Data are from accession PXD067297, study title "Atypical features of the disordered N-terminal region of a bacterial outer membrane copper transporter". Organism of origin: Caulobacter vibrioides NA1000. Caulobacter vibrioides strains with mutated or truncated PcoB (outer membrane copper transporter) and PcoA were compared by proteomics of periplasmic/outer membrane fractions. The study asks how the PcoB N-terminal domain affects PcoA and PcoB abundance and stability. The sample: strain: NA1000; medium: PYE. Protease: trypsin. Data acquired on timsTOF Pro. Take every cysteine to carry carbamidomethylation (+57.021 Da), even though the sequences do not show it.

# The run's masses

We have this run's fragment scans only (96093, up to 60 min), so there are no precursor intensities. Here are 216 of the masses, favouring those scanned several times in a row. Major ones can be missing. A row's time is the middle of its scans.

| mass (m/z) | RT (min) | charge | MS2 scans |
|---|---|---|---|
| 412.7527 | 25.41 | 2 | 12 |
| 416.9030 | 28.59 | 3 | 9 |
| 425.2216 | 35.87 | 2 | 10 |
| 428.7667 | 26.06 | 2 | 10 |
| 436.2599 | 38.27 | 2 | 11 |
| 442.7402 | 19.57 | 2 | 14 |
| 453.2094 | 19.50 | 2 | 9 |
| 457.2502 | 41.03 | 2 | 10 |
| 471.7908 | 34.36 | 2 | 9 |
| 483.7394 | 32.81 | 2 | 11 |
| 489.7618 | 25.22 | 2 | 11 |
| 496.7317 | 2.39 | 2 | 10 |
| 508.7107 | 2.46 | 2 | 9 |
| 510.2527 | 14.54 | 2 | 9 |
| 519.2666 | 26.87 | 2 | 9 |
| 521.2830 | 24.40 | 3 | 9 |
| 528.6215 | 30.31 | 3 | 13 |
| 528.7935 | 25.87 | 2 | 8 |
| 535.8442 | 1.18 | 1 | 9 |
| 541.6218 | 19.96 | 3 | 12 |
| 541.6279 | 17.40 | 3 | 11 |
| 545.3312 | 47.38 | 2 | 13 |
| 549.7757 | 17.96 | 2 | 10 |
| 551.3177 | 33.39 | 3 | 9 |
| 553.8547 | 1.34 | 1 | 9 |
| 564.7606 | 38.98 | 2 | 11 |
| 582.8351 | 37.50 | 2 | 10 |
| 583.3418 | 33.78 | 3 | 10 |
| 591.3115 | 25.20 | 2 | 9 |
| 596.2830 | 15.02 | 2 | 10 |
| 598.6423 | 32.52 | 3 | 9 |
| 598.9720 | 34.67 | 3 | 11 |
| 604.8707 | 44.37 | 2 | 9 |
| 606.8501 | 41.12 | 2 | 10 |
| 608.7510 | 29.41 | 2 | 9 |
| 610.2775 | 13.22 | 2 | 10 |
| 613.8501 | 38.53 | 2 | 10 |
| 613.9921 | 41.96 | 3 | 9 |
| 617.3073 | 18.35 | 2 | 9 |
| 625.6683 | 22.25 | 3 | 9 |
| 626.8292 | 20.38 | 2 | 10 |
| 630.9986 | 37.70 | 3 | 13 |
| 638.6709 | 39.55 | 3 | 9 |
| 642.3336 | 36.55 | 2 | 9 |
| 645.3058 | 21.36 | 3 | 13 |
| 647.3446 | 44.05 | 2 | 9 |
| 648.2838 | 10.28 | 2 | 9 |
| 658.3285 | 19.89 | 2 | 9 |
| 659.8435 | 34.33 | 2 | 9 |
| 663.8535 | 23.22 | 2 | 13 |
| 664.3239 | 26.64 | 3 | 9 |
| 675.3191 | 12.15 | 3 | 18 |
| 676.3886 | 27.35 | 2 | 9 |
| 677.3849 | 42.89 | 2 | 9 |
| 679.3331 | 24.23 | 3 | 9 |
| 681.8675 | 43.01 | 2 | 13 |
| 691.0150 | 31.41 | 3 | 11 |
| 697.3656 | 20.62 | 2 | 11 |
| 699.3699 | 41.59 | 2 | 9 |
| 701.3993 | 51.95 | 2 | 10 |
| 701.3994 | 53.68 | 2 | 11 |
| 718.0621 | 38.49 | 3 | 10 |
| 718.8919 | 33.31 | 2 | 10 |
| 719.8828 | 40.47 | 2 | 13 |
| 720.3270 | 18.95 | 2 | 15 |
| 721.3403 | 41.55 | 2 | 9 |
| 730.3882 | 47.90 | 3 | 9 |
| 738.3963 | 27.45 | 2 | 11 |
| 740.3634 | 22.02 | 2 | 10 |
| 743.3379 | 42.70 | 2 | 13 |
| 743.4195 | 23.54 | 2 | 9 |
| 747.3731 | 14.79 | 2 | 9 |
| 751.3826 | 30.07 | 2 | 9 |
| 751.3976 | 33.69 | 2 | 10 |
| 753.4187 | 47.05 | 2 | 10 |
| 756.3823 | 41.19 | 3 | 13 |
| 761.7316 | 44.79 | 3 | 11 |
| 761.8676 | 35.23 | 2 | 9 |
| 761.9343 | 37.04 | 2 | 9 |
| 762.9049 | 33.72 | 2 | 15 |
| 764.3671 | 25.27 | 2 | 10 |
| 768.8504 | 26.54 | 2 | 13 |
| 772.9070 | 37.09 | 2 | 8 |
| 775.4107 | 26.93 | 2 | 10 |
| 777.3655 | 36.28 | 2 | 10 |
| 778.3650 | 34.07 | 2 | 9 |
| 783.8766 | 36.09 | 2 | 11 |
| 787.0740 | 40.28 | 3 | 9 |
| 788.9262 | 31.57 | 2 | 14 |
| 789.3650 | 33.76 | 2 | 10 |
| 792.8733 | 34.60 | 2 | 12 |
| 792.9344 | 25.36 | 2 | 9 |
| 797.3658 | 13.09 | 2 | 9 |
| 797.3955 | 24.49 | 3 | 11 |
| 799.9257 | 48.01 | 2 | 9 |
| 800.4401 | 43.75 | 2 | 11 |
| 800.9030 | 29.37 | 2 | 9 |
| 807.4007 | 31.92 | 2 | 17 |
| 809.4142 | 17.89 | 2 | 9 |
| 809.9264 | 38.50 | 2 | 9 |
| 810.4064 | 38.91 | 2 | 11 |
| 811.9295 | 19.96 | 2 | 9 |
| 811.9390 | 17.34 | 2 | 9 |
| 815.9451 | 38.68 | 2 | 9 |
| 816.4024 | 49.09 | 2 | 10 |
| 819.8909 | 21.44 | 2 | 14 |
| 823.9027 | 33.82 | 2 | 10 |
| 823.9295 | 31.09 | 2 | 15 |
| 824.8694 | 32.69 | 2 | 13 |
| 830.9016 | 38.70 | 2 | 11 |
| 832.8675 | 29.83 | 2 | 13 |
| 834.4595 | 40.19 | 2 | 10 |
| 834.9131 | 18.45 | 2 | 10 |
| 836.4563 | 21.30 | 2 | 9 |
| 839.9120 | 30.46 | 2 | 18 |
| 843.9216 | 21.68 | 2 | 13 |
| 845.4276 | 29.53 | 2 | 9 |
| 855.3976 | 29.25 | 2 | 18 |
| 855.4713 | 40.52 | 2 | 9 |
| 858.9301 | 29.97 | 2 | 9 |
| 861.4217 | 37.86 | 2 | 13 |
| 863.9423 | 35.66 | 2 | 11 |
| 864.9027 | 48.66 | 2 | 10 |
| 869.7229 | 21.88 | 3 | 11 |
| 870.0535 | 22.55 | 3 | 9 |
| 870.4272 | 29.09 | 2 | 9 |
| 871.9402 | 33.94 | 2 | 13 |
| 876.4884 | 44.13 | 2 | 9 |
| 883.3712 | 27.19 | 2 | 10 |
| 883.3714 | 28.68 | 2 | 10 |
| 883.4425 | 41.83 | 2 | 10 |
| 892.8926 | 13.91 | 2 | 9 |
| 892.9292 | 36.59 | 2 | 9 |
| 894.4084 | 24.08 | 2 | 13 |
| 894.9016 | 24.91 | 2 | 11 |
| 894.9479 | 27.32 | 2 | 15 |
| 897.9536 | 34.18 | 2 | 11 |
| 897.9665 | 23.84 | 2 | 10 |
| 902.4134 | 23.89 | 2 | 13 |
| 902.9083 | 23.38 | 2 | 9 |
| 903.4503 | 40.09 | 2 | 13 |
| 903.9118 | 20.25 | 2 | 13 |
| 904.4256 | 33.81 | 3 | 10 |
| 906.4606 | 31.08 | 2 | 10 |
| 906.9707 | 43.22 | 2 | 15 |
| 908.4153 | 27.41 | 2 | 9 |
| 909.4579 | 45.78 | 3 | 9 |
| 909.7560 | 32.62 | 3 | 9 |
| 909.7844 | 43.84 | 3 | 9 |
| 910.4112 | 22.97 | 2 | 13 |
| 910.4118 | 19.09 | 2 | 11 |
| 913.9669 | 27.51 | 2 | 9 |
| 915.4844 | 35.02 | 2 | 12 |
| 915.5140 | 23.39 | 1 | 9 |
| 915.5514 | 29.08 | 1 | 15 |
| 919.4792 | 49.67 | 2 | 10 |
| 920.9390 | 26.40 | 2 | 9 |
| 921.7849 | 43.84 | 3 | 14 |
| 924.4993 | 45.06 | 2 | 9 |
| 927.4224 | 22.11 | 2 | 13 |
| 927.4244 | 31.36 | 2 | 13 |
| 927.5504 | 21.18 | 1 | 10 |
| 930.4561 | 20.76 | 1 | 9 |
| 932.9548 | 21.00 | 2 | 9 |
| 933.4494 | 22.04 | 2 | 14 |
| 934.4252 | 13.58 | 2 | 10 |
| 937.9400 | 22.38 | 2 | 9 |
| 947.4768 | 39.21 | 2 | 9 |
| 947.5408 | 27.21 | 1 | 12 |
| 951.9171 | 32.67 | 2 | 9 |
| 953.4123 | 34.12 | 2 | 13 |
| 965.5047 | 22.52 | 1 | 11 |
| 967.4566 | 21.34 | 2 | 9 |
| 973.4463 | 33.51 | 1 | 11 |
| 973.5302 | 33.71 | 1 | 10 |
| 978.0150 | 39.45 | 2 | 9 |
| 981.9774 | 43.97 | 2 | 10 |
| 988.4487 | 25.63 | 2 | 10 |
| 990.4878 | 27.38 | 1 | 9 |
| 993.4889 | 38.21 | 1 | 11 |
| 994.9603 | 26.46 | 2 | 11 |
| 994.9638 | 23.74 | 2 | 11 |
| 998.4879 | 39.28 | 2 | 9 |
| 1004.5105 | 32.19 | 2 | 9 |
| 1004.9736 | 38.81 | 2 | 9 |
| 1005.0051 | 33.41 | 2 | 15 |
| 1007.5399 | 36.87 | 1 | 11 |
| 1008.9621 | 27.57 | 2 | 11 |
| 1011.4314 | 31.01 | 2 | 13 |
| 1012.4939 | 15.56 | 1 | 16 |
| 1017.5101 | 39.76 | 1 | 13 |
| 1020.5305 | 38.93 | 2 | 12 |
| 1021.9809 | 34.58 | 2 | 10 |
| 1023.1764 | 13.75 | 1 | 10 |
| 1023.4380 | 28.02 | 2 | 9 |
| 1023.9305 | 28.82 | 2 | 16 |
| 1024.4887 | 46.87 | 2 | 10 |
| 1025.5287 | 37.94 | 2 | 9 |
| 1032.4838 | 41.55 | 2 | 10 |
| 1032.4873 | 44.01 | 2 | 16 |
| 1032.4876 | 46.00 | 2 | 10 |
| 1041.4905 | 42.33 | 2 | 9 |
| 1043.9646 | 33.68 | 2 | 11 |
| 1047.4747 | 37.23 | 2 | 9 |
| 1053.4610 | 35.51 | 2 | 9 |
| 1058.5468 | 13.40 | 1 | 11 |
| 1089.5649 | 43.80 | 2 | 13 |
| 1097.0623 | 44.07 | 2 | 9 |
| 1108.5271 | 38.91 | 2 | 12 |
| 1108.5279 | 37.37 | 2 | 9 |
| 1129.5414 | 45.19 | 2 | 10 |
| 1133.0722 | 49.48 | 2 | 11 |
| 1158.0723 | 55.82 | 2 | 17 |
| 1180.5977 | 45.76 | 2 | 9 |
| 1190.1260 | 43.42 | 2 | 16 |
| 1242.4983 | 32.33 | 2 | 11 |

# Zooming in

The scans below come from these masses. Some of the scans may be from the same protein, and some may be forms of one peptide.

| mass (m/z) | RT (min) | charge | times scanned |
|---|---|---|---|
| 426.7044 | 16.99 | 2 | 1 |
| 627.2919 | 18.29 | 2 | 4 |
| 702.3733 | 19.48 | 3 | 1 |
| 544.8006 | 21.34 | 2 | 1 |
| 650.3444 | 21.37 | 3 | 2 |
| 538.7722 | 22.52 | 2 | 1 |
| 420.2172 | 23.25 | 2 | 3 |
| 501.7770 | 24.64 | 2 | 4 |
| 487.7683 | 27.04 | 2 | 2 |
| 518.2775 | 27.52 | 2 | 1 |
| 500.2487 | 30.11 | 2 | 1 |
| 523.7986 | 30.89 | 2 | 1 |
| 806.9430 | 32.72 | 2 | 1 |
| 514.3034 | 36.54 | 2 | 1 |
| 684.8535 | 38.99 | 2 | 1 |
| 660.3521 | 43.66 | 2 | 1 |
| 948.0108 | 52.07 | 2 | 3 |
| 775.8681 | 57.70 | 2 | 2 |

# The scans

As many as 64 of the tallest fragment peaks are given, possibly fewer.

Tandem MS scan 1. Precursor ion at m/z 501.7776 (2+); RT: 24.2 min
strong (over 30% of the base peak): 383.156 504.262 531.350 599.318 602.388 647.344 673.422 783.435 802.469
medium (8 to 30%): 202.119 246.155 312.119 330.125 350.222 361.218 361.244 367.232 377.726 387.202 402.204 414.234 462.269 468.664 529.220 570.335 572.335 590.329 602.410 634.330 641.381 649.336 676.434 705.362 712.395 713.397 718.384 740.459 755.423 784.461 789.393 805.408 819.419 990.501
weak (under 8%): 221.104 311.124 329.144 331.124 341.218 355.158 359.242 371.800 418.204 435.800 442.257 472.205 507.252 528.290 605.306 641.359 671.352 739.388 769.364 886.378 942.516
Annotated peaks: 361.244 y3 +TLK; 531.350 y5 +GI; 602.388 y6 +A; 673.422 y7 +A; 802.469 y8 +E; 330.125 b3 +EAE; 472.205 b5 +AA; 529.220 b6 +G; 784.461 y8-H2O; 312.119 b3-H2O; 383.156 b4-H2O; 329.144 int. EAAG
Shortlist:
* EAEAAGITLK 99%
From: CsgG-related curli protein (CCNA_01766, A0A0H3C7C9)
Likely also present: ERLEAIAAGGATVSR [z=3] - 361.218 y3; 462.269 y4; 590.329 y6; 599.318 b5; 647.344 y7; 712.395 b6; 718.384 y8; 783.435 b7

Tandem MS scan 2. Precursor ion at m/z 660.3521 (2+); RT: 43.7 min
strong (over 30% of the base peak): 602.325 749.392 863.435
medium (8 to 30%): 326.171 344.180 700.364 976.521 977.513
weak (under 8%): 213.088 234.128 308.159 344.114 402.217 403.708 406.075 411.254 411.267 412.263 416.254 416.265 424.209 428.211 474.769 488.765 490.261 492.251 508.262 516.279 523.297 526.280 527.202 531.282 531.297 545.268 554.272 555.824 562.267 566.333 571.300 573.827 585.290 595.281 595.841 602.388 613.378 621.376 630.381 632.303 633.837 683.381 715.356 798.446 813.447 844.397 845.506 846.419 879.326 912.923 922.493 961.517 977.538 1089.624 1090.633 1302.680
Annotated peaks: 416.265 y3 +QIR; 531.282 y4 +D; 602.325 y5 +A; 749.392 y6 +F; 863.435 y7 +N; 976.521 y8 +I; 488.765 y8^2; 1089.624 y9 +L; 344.180 b3 +ETL; 571.300 b5 +IN; 585.290 y5-NH3; 846.419 y7-NH3; 213.088 b2-H2O; 326.171 b3-H2O; 554.272 b5-NH3; 700.364 b6-H2O; 428.211 int. ADQI
Shortlist:
* ETLINFADQIR 99%
From: DNA polymerase I (polA, A0A0H3CCK5)

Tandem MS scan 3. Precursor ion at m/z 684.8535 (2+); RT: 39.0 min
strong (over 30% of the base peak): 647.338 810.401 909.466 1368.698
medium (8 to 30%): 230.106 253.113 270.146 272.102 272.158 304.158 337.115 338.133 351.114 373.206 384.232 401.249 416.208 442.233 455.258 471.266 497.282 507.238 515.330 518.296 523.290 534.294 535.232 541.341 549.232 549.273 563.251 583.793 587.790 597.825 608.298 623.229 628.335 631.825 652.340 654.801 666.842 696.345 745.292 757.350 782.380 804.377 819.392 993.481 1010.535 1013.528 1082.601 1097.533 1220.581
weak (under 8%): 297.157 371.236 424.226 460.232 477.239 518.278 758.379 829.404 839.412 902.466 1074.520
Annotated peaks: 304.158 y2 +ER; 518.296 y4 +TL; 647.338 y5 +E; 810.401 y6 +Y; 909.466 y7 +V; 1010.535 y8 +T; 1097.533 y9 +S; 549.273 y9^2; 272.158 b3 +ASL; 460.232 b5 +ST; 993.481 y8-NH3; 442.233 b5-H2O; 1368.698 parent
Shortlist:
* ASLSTVYETLER 99%
From: DNA polymerase I (polA, A0A0H3CCK5)

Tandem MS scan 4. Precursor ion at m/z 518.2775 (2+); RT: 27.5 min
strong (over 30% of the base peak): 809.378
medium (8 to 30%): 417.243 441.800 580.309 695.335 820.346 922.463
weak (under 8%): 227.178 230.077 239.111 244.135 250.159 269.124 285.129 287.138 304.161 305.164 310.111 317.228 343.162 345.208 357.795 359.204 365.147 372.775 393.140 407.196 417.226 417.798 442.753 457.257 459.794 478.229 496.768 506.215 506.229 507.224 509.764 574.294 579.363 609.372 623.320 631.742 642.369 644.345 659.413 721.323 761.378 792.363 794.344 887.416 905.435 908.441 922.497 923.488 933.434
Annotated peaks: 304.161 y2 +ER; 417.243 y3 +I; 580.309 y4 +Y; 695.335 y5 +D; 809.378 y6 +N; 922.463 y7 +L; 227.178 b2 +IL; 287.138 y2-NH3; 905.435 y7-NH3; 509.764 parent-NH3^2; 230.077 int. ND; 343.162 int. LND; 393.140 int. NDY
Shortlist:
* ILNDYIER 99%
From: Multimodular transpeptidase-transglycosylase PBP 1A (pbp1A, A0A0H3C701)

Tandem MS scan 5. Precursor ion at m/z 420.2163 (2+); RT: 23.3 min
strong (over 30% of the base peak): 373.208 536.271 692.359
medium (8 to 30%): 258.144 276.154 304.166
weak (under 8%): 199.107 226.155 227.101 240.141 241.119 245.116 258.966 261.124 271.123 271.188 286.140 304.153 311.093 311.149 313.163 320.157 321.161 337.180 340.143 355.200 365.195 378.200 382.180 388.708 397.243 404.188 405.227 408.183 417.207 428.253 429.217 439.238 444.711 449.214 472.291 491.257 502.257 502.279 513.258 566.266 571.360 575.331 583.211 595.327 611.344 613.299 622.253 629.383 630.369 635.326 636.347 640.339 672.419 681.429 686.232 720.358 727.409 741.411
Annotated peaks: 276.154 y2 +EK; 373.208 y3 +P; 536.271 y4 +Y; 692.359 y6 +GV; 304.166 b3 +FGV; 258.144 y2-H2O; 355.200 y3-H2O; 449.214 b4-H2O; 199.107 int. PE-CO; 227.101 int. PE; 261.124 int. YP
Shortlist:
* FGVYPEK 95%
From: DNA polymerase I (polA, A0A0H3CCK5)

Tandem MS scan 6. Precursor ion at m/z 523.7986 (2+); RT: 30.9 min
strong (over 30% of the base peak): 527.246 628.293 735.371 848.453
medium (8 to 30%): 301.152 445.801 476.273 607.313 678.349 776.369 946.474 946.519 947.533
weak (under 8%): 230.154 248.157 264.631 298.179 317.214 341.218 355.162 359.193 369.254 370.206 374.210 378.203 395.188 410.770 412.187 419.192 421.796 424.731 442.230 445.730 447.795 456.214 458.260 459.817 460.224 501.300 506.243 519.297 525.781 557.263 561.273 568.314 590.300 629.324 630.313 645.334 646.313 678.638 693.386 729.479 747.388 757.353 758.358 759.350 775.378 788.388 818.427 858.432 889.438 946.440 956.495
Annotated peaks: 248.157 y2 +TK; 476.273 y4 +VE; 607.313 y5 +M; 678.349 y6 +A; 735.371 y7 +G; 848.453 y8 +L; 424.731 y8^2; 947.533 y9 +V; 369.254 b4; 359.193 y3-H2O; 458.260 y4-H2O; 341.218 int. VLGA
Shortlist:
* VVLGAMVETK 99%
From: Multimodular transpeptidase-transglycosylase PBP 1A (pbp1A, A0A0H3C701)

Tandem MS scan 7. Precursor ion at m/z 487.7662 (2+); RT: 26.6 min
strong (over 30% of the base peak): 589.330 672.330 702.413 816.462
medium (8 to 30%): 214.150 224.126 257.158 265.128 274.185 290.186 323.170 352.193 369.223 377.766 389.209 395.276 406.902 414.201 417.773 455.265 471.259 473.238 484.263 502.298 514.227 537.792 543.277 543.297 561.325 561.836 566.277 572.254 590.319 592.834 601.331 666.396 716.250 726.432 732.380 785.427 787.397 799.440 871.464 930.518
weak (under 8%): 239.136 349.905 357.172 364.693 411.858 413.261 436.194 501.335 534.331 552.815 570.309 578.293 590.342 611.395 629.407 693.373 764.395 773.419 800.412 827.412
Annotated peaks: 274.185 y2 +VR; 389.209 y3 +D; 502.298 y4 +I; 589.330 y5 +S; 702.413 y6 +I; 816.462 y7 +N; 473.238 b5; 800.412 b8 +IDV; 257.158 y2-NH3; 799.440 y7-NH3
Shortlist:
* SANISIDVR 99%
From: CsgG-related curli protein (CCNA_01766, A0A0H3C7C9)

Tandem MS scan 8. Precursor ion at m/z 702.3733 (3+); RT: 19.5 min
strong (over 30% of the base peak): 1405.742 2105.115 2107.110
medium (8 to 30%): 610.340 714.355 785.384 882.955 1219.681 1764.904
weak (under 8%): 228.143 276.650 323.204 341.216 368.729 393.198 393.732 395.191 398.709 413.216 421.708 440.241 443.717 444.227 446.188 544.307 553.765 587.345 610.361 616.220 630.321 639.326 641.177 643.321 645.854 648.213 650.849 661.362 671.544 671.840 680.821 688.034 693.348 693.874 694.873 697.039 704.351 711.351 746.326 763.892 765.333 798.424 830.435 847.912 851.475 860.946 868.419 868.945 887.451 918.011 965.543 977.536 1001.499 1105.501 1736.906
Annotated peaks: 341.216 y3 +PPK; 368.729 y7^2; 851.475 y8 +D; 1219.681 y12; 610.340 y12^2; 643.321 b7; 714.355 b8 +A; 785.384 b9 +A; 393.198 b9^2; 443.717 b10^2 +T; 1764.904 b19; 882.955 b19^2; 830.435 y18-H2O^2; 868.419 b10-H2O; 1736.906 a19; 2105.115 parent
Shortlist:
* RVGDGSAAATPGTLDRPAAPPK 90%
From: DNA polymerase I (polA, A0A0H3CCK5)

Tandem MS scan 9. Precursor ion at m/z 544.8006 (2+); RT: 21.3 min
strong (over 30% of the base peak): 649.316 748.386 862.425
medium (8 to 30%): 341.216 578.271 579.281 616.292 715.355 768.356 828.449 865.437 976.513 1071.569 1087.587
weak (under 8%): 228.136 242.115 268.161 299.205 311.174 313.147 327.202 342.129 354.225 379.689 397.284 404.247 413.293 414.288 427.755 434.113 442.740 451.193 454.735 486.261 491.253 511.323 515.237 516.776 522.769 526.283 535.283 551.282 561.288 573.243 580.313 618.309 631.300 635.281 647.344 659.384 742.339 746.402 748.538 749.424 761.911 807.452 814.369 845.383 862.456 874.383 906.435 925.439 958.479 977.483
Annotated peaks: 491.253 y5; 578.271 y6 +S; 649.316 y7 +A; 748.386 y8 +V; 862.425 y9 +N; 341.216 b3 +ILN; 511.323 b5 +VA; 631.300 y7-H2O; 845.383 y9-NH3; 958.479 y10-NH3; 228.136 int. LN; 327.202 int. LNV
Shortlist:
* ILNVASASGEK 99%
From: DNA topoisomerase 4 subunit B (parE, O54479)

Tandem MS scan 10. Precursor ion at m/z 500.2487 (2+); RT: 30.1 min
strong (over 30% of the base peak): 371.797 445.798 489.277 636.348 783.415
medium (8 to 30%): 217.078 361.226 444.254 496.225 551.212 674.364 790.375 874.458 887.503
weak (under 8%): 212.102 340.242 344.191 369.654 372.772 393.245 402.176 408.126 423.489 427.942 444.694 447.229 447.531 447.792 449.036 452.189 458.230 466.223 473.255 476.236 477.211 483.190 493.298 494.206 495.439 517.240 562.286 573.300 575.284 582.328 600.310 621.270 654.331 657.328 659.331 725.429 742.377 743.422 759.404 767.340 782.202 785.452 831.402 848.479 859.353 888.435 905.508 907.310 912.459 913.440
Annotated peaks: 361.226 y3 +VSR; 489.277 y4 +Q; 636.348 y5 +F; 783.415 y6 +F; 912.459 y7 +E; 217.078 b2 +SE; 344.191 y3-NH3; 621.270 b5-H2O
Shortlist:
* SEFFQVSR 99%
From: Cell division protein FtsX (ftsX, A0A0H3C8Q6)

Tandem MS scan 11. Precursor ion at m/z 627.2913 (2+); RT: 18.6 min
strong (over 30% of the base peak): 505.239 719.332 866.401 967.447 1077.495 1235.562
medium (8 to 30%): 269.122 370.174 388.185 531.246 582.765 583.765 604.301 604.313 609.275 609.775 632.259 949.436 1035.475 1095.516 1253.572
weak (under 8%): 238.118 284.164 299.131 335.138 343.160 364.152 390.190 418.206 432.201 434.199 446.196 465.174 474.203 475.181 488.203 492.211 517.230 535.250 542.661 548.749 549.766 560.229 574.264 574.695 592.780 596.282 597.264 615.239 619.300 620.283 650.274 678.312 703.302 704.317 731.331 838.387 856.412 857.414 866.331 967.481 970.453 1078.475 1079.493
Annotated peaks: 418.206 y3 +NER; 505.239 y4 +S; 604.301 y5 +V; 719.332 y6 +D; 866.401 y7 +F; 967.447 y8 +T; 1095.516 y9 +Q; 388.185 b4; 535.250 b5 +F; 650.274 b6 +D; 488.203 y4-NH3; 949.436 y8-H2O; 1077.495 y9-H2O; 1078.475 y9-NH3; 582.765 y10-H2O^2; 269.122 b3-H2O; 370.174 b4-H2O; 517.230 b5-H2O; 632.259 b6-H2O; 731.331 b7-H2O; 1253.572 parent; 364.152 int. TFD; 492.211 int. QTFD
Shortlist:
* ASQTFDVSNER 99%
From: CsgG-related curli protein (CCNA_01766, A0A0H3C7C9)

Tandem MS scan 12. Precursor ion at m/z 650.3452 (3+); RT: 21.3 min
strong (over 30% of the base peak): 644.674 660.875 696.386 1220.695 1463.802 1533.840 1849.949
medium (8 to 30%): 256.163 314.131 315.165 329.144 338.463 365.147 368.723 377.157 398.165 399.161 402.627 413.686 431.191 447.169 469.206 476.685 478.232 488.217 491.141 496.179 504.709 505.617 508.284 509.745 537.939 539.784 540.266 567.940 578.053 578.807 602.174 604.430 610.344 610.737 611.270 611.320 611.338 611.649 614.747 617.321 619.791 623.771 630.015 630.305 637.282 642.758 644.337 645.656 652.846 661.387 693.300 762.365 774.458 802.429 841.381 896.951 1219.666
Relative to scan 8, this peptide measures about 156.08 Da lighter. The peaks in common include scan 8's y7^2, y12 and y12^2.
Annotated peaks: 368.723 y7^2; 1219.666 y12; 610.344 y12^2; 660.875 y13^2 +T; 696.386 y14^2 +A; 1533.840 y16 +AA; 896.951 y19^2 +DGS; 1849.949 y20 +G; 617.321 y20^3; 329.144 b4; 802.429 y17-NH3^2; 398.165 b5-H2O; 469.206 b6-H2O; 611.270 b8-H2O; 644.337 parent-H2O^3; 644.674 parent-NH3^3; 315.165 int. AAAT
Shortlist:
* VGDGSAAATPGTLDRPAAPPK 90%
From: DNA polymerase I (polA, A0A0H3CCK5)

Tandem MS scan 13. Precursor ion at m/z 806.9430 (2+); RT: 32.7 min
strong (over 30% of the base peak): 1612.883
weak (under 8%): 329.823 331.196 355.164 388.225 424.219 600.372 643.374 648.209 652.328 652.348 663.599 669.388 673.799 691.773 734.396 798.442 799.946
Annotated peaks: 331.196 y3 +SPK; 388.225 y4 +G; 424.219 b4-H2O; 798.442 parent-NH3^2; 1612.883 parent
Shortlist:
* AQELVGRPFNLGSPK 60%
* none of these 40%
From: DNA polymerase I (polA, A0A0H3CCK5), if the peptide is right

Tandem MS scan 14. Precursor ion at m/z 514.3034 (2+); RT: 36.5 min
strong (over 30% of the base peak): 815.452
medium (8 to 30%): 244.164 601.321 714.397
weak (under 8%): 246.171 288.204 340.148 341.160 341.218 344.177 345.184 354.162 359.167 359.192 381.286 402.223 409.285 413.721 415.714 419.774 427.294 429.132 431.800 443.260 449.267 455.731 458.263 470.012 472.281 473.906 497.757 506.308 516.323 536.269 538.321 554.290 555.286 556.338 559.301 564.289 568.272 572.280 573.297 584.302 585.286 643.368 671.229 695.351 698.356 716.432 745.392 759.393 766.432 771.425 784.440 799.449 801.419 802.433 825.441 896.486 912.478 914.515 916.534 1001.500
Annotated peaks: 244.164 y2 +PK; 359.192 y3 +D; 472.281 y4 +L; 601.321 y5 +E; 714.397 y6 +L; 815.452 y7 +T; 914.515 y8 +V; 427.294 b4; 556.338 b5 +E; 784.440 b7 +LD; 584.302 y5-NH3; 409.285 b4-H2O; 538.321 b5-H2O; 766.432 b7-H2O
Shortlist:
* LVTLELDPK 99%
From: Cell division protein FtsX (ftsX, A0A0H3C8Q6)

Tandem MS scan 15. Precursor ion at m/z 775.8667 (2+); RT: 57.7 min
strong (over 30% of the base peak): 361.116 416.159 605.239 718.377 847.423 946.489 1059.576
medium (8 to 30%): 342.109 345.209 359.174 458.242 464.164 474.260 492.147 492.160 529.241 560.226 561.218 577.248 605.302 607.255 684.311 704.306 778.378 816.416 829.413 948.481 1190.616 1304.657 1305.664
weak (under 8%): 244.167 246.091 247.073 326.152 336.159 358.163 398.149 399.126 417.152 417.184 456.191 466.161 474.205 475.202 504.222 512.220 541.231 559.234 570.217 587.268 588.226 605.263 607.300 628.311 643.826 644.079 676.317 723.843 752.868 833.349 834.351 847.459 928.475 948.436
Annotated peaks: 244.167 y2 +PK; 345.209 y3 +T; 474.260 y4 +E; 605.302 y5 +M; 718.377 y6 +L; 847.423 y7 +E; 946.489 y8 +V; 1059.576 y9 +L; 1190.616 y10 +M; 1304.657 y12 +GG; 247.073 b2 +DM; 361.116 b4 +GG; 492.160 b5 +M; 605.239 b6 +L; 704.306 b7 +V; 833.349 b8 +E; 829.413 y7-H2O; 928.475 y8-H2O; 643.826 y12-H2O^2; 464.164 a5; 577.248 a6; 676.317 a7; 246.091 int. MGG; 359.174 int. GGML; 1305.664 y12 M+1
Shortlist:
* DMGGMLVELMETPK 99%
From: Methylmalonyl CoA epimerase (CCNA_02011, A0A0H3C7Z1)

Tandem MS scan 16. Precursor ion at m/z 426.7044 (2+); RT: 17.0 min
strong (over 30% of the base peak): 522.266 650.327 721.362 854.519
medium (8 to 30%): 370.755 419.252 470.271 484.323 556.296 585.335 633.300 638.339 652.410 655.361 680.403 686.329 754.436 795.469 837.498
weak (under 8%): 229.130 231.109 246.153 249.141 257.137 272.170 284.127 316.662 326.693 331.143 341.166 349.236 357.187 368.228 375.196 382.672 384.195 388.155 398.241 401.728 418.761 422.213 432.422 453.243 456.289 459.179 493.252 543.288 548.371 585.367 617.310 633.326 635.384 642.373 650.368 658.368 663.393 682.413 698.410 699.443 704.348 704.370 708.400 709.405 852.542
Annotated peaks: 246.153 y2 +AR; 375.196 y3 +E; 522.266 y4 +F; 650.327 y5 +Q; 721.362 y6 +A; 331.143 b3 +MAQ; 229.130 y2-NH3; 357.187 y3-H2O; 633.300 y5-NH3; 316.662 y5-H2O^2
Shortlist:
* MAQFEAR 99%
From: DNA polymerase I (polA, A0A0H3CCK5)

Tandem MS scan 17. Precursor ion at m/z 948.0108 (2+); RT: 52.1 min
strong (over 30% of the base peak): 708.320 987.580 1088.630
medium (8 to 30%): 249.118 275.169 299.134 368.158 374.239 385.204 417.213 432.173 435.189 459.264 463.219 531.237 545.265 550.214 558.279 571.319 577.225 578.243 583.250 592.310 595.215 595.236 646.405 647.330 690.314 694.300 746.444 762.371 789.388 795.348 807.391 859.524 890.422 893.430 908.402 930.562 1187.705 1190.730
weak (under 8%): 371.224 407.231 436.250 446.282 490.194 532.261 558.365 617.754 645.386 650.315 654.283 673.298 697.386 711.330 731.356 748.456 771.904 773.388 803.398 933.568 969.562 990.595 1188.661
Annotated peaks: 275.169 y3 +GAK; 374.239 y4 +V; 558.365 y6 +LA; 645.386 y7 +S; 746.444 y8 +T; 859.524 y9 +I; 930.562 y10 +A; 987.580 y11 +G; 1088.630 y12 +T; 1187.705 y13 +V; 432.173 b5; 595.236 b6 +Y; 708.320 b7 +L; 807.391 b8 +V; 969.562 y11-H2O; 299.134 b4-H2O; 577.225 b6-H2O; 690.314 b7-H2O; 789.388 b8-H2O; 890.422 b9-H2O; 463.219 int. ADYL
Shortlist:
* SASADYLVTGAITSLAVGAK 99%
From: CsgG-related curli protein (CCNA_01766, A0A0H3C7C9)

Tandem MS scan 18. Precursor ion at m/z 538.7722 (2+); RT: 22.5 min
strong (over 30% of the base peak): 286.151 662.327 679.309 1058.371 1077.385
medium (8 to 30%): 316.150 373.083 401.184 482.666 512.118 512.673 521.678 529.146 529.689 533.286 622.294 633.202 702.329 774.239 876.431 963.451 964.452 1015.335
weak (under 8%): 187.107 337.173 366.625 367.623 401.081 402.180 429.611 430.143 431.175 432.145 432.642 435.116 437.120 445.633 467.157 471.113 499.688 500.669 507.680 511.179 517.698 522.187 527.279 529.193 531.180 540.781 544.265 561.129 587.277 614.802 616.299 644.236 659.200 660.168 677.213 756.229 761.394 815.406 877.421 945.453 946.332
Annotated peaks: 533.286 y4; 662.327 y5 +E; 761.394 y6 +V; 876.431 y7 +D; 963.451 y8 +S; 316.150 b3 +ISD; 544.265 b5 +VE; 945.453 y8-H2O
Shortlist:
* ISDVEVVCR 99%
From: HicA-related toxin-antitoxin protein (CCNA_03983, A0A0H3IXU9)

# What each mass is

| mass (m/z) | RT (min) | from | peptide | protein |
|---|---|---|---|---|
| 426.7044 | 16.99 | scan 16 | MAQFEAR | polA |
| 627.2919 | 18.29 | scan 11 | ASQTFDVSNER | CsgG-related curli protein (A0A0H3C7C9) |
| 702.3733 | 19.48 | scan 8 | RVGDGSAAATPGTLDRPAAPPK | polA |
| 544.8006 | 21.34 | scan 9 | ILNVASASGEK | parE |
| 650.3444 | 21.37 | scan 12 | VGDGSAAATPGTLDRPAAPPK | polA |
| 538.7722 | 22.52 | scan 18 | ISDVEVVCR | HicA-related toxin-antitoxin protein (A0A0H3IXU9) |
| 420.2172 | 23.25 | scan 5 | FGVYPEK | polA |
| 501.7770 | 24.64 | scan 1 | EAEAAGITLK | CsgG-related curli protein (A0A0H3C7C9) |
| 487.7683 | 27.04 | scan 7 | SANISIDVR | CsgG-related curli protein (A0A0H3C7C9) |
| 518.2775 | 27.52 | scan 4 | ILNDYIER | pbp1A |
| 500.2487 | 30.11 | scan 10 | SEFFQVSR | ftsX |
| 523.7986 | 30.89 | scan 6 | VVLGAMVETK | pbp1A |
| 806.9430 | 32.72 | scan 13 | AQELVGRPFNLGSPK (uncertain) | polA, if the peptide is right |
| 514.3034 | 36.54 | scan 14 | LVTLELDPK | ftsX |
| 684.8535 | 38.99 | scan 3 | ASLSTVYETLER | polA |
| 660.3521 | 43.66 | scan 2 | ETLINFADQIR | polA |
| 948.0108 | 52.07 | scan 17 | SASADYLVTGAITSLAVGAK | CsgG-related curli protein (A0A0H3C7C9) |
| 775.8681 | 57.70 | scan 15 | DMGGMLVELMETPK | Methylmalonyl CoA epimerase (A0A0H3C7Z1) |

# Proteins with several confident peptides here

- Scans 1, 7, 11 and 17: 4 peptides of CsgG-related curli protein (CCNA_01766, A0A0H3C7C9). These scans cover residues 121-150, 171-179 and 190-200 of its 261 residues.
- Scans 2, 3, 5, 8, 12 and 16: 6 peptides of DNA polymerase I (polA, A0A0H3CCK5). These scans cover residues 188-194, 247-257, 303-324, 551-562 and 594-600 of its 963 residues. Scan 13 may belong here too.
- Scans 4 and 6: 2 peptides of Multimodular transpeptidase-transglycosylase PBP 1A (pbp1A, A0A0H3C701). These scans cover residues 390-399 and 463-470 of its 794 residues.
- Scans 10 and 14: 2 peptides of Cell division protein FtsX (ftsX, A0A0H3C8Q6). These scans cover residues 2-9 and 124-132 of its 297 residues.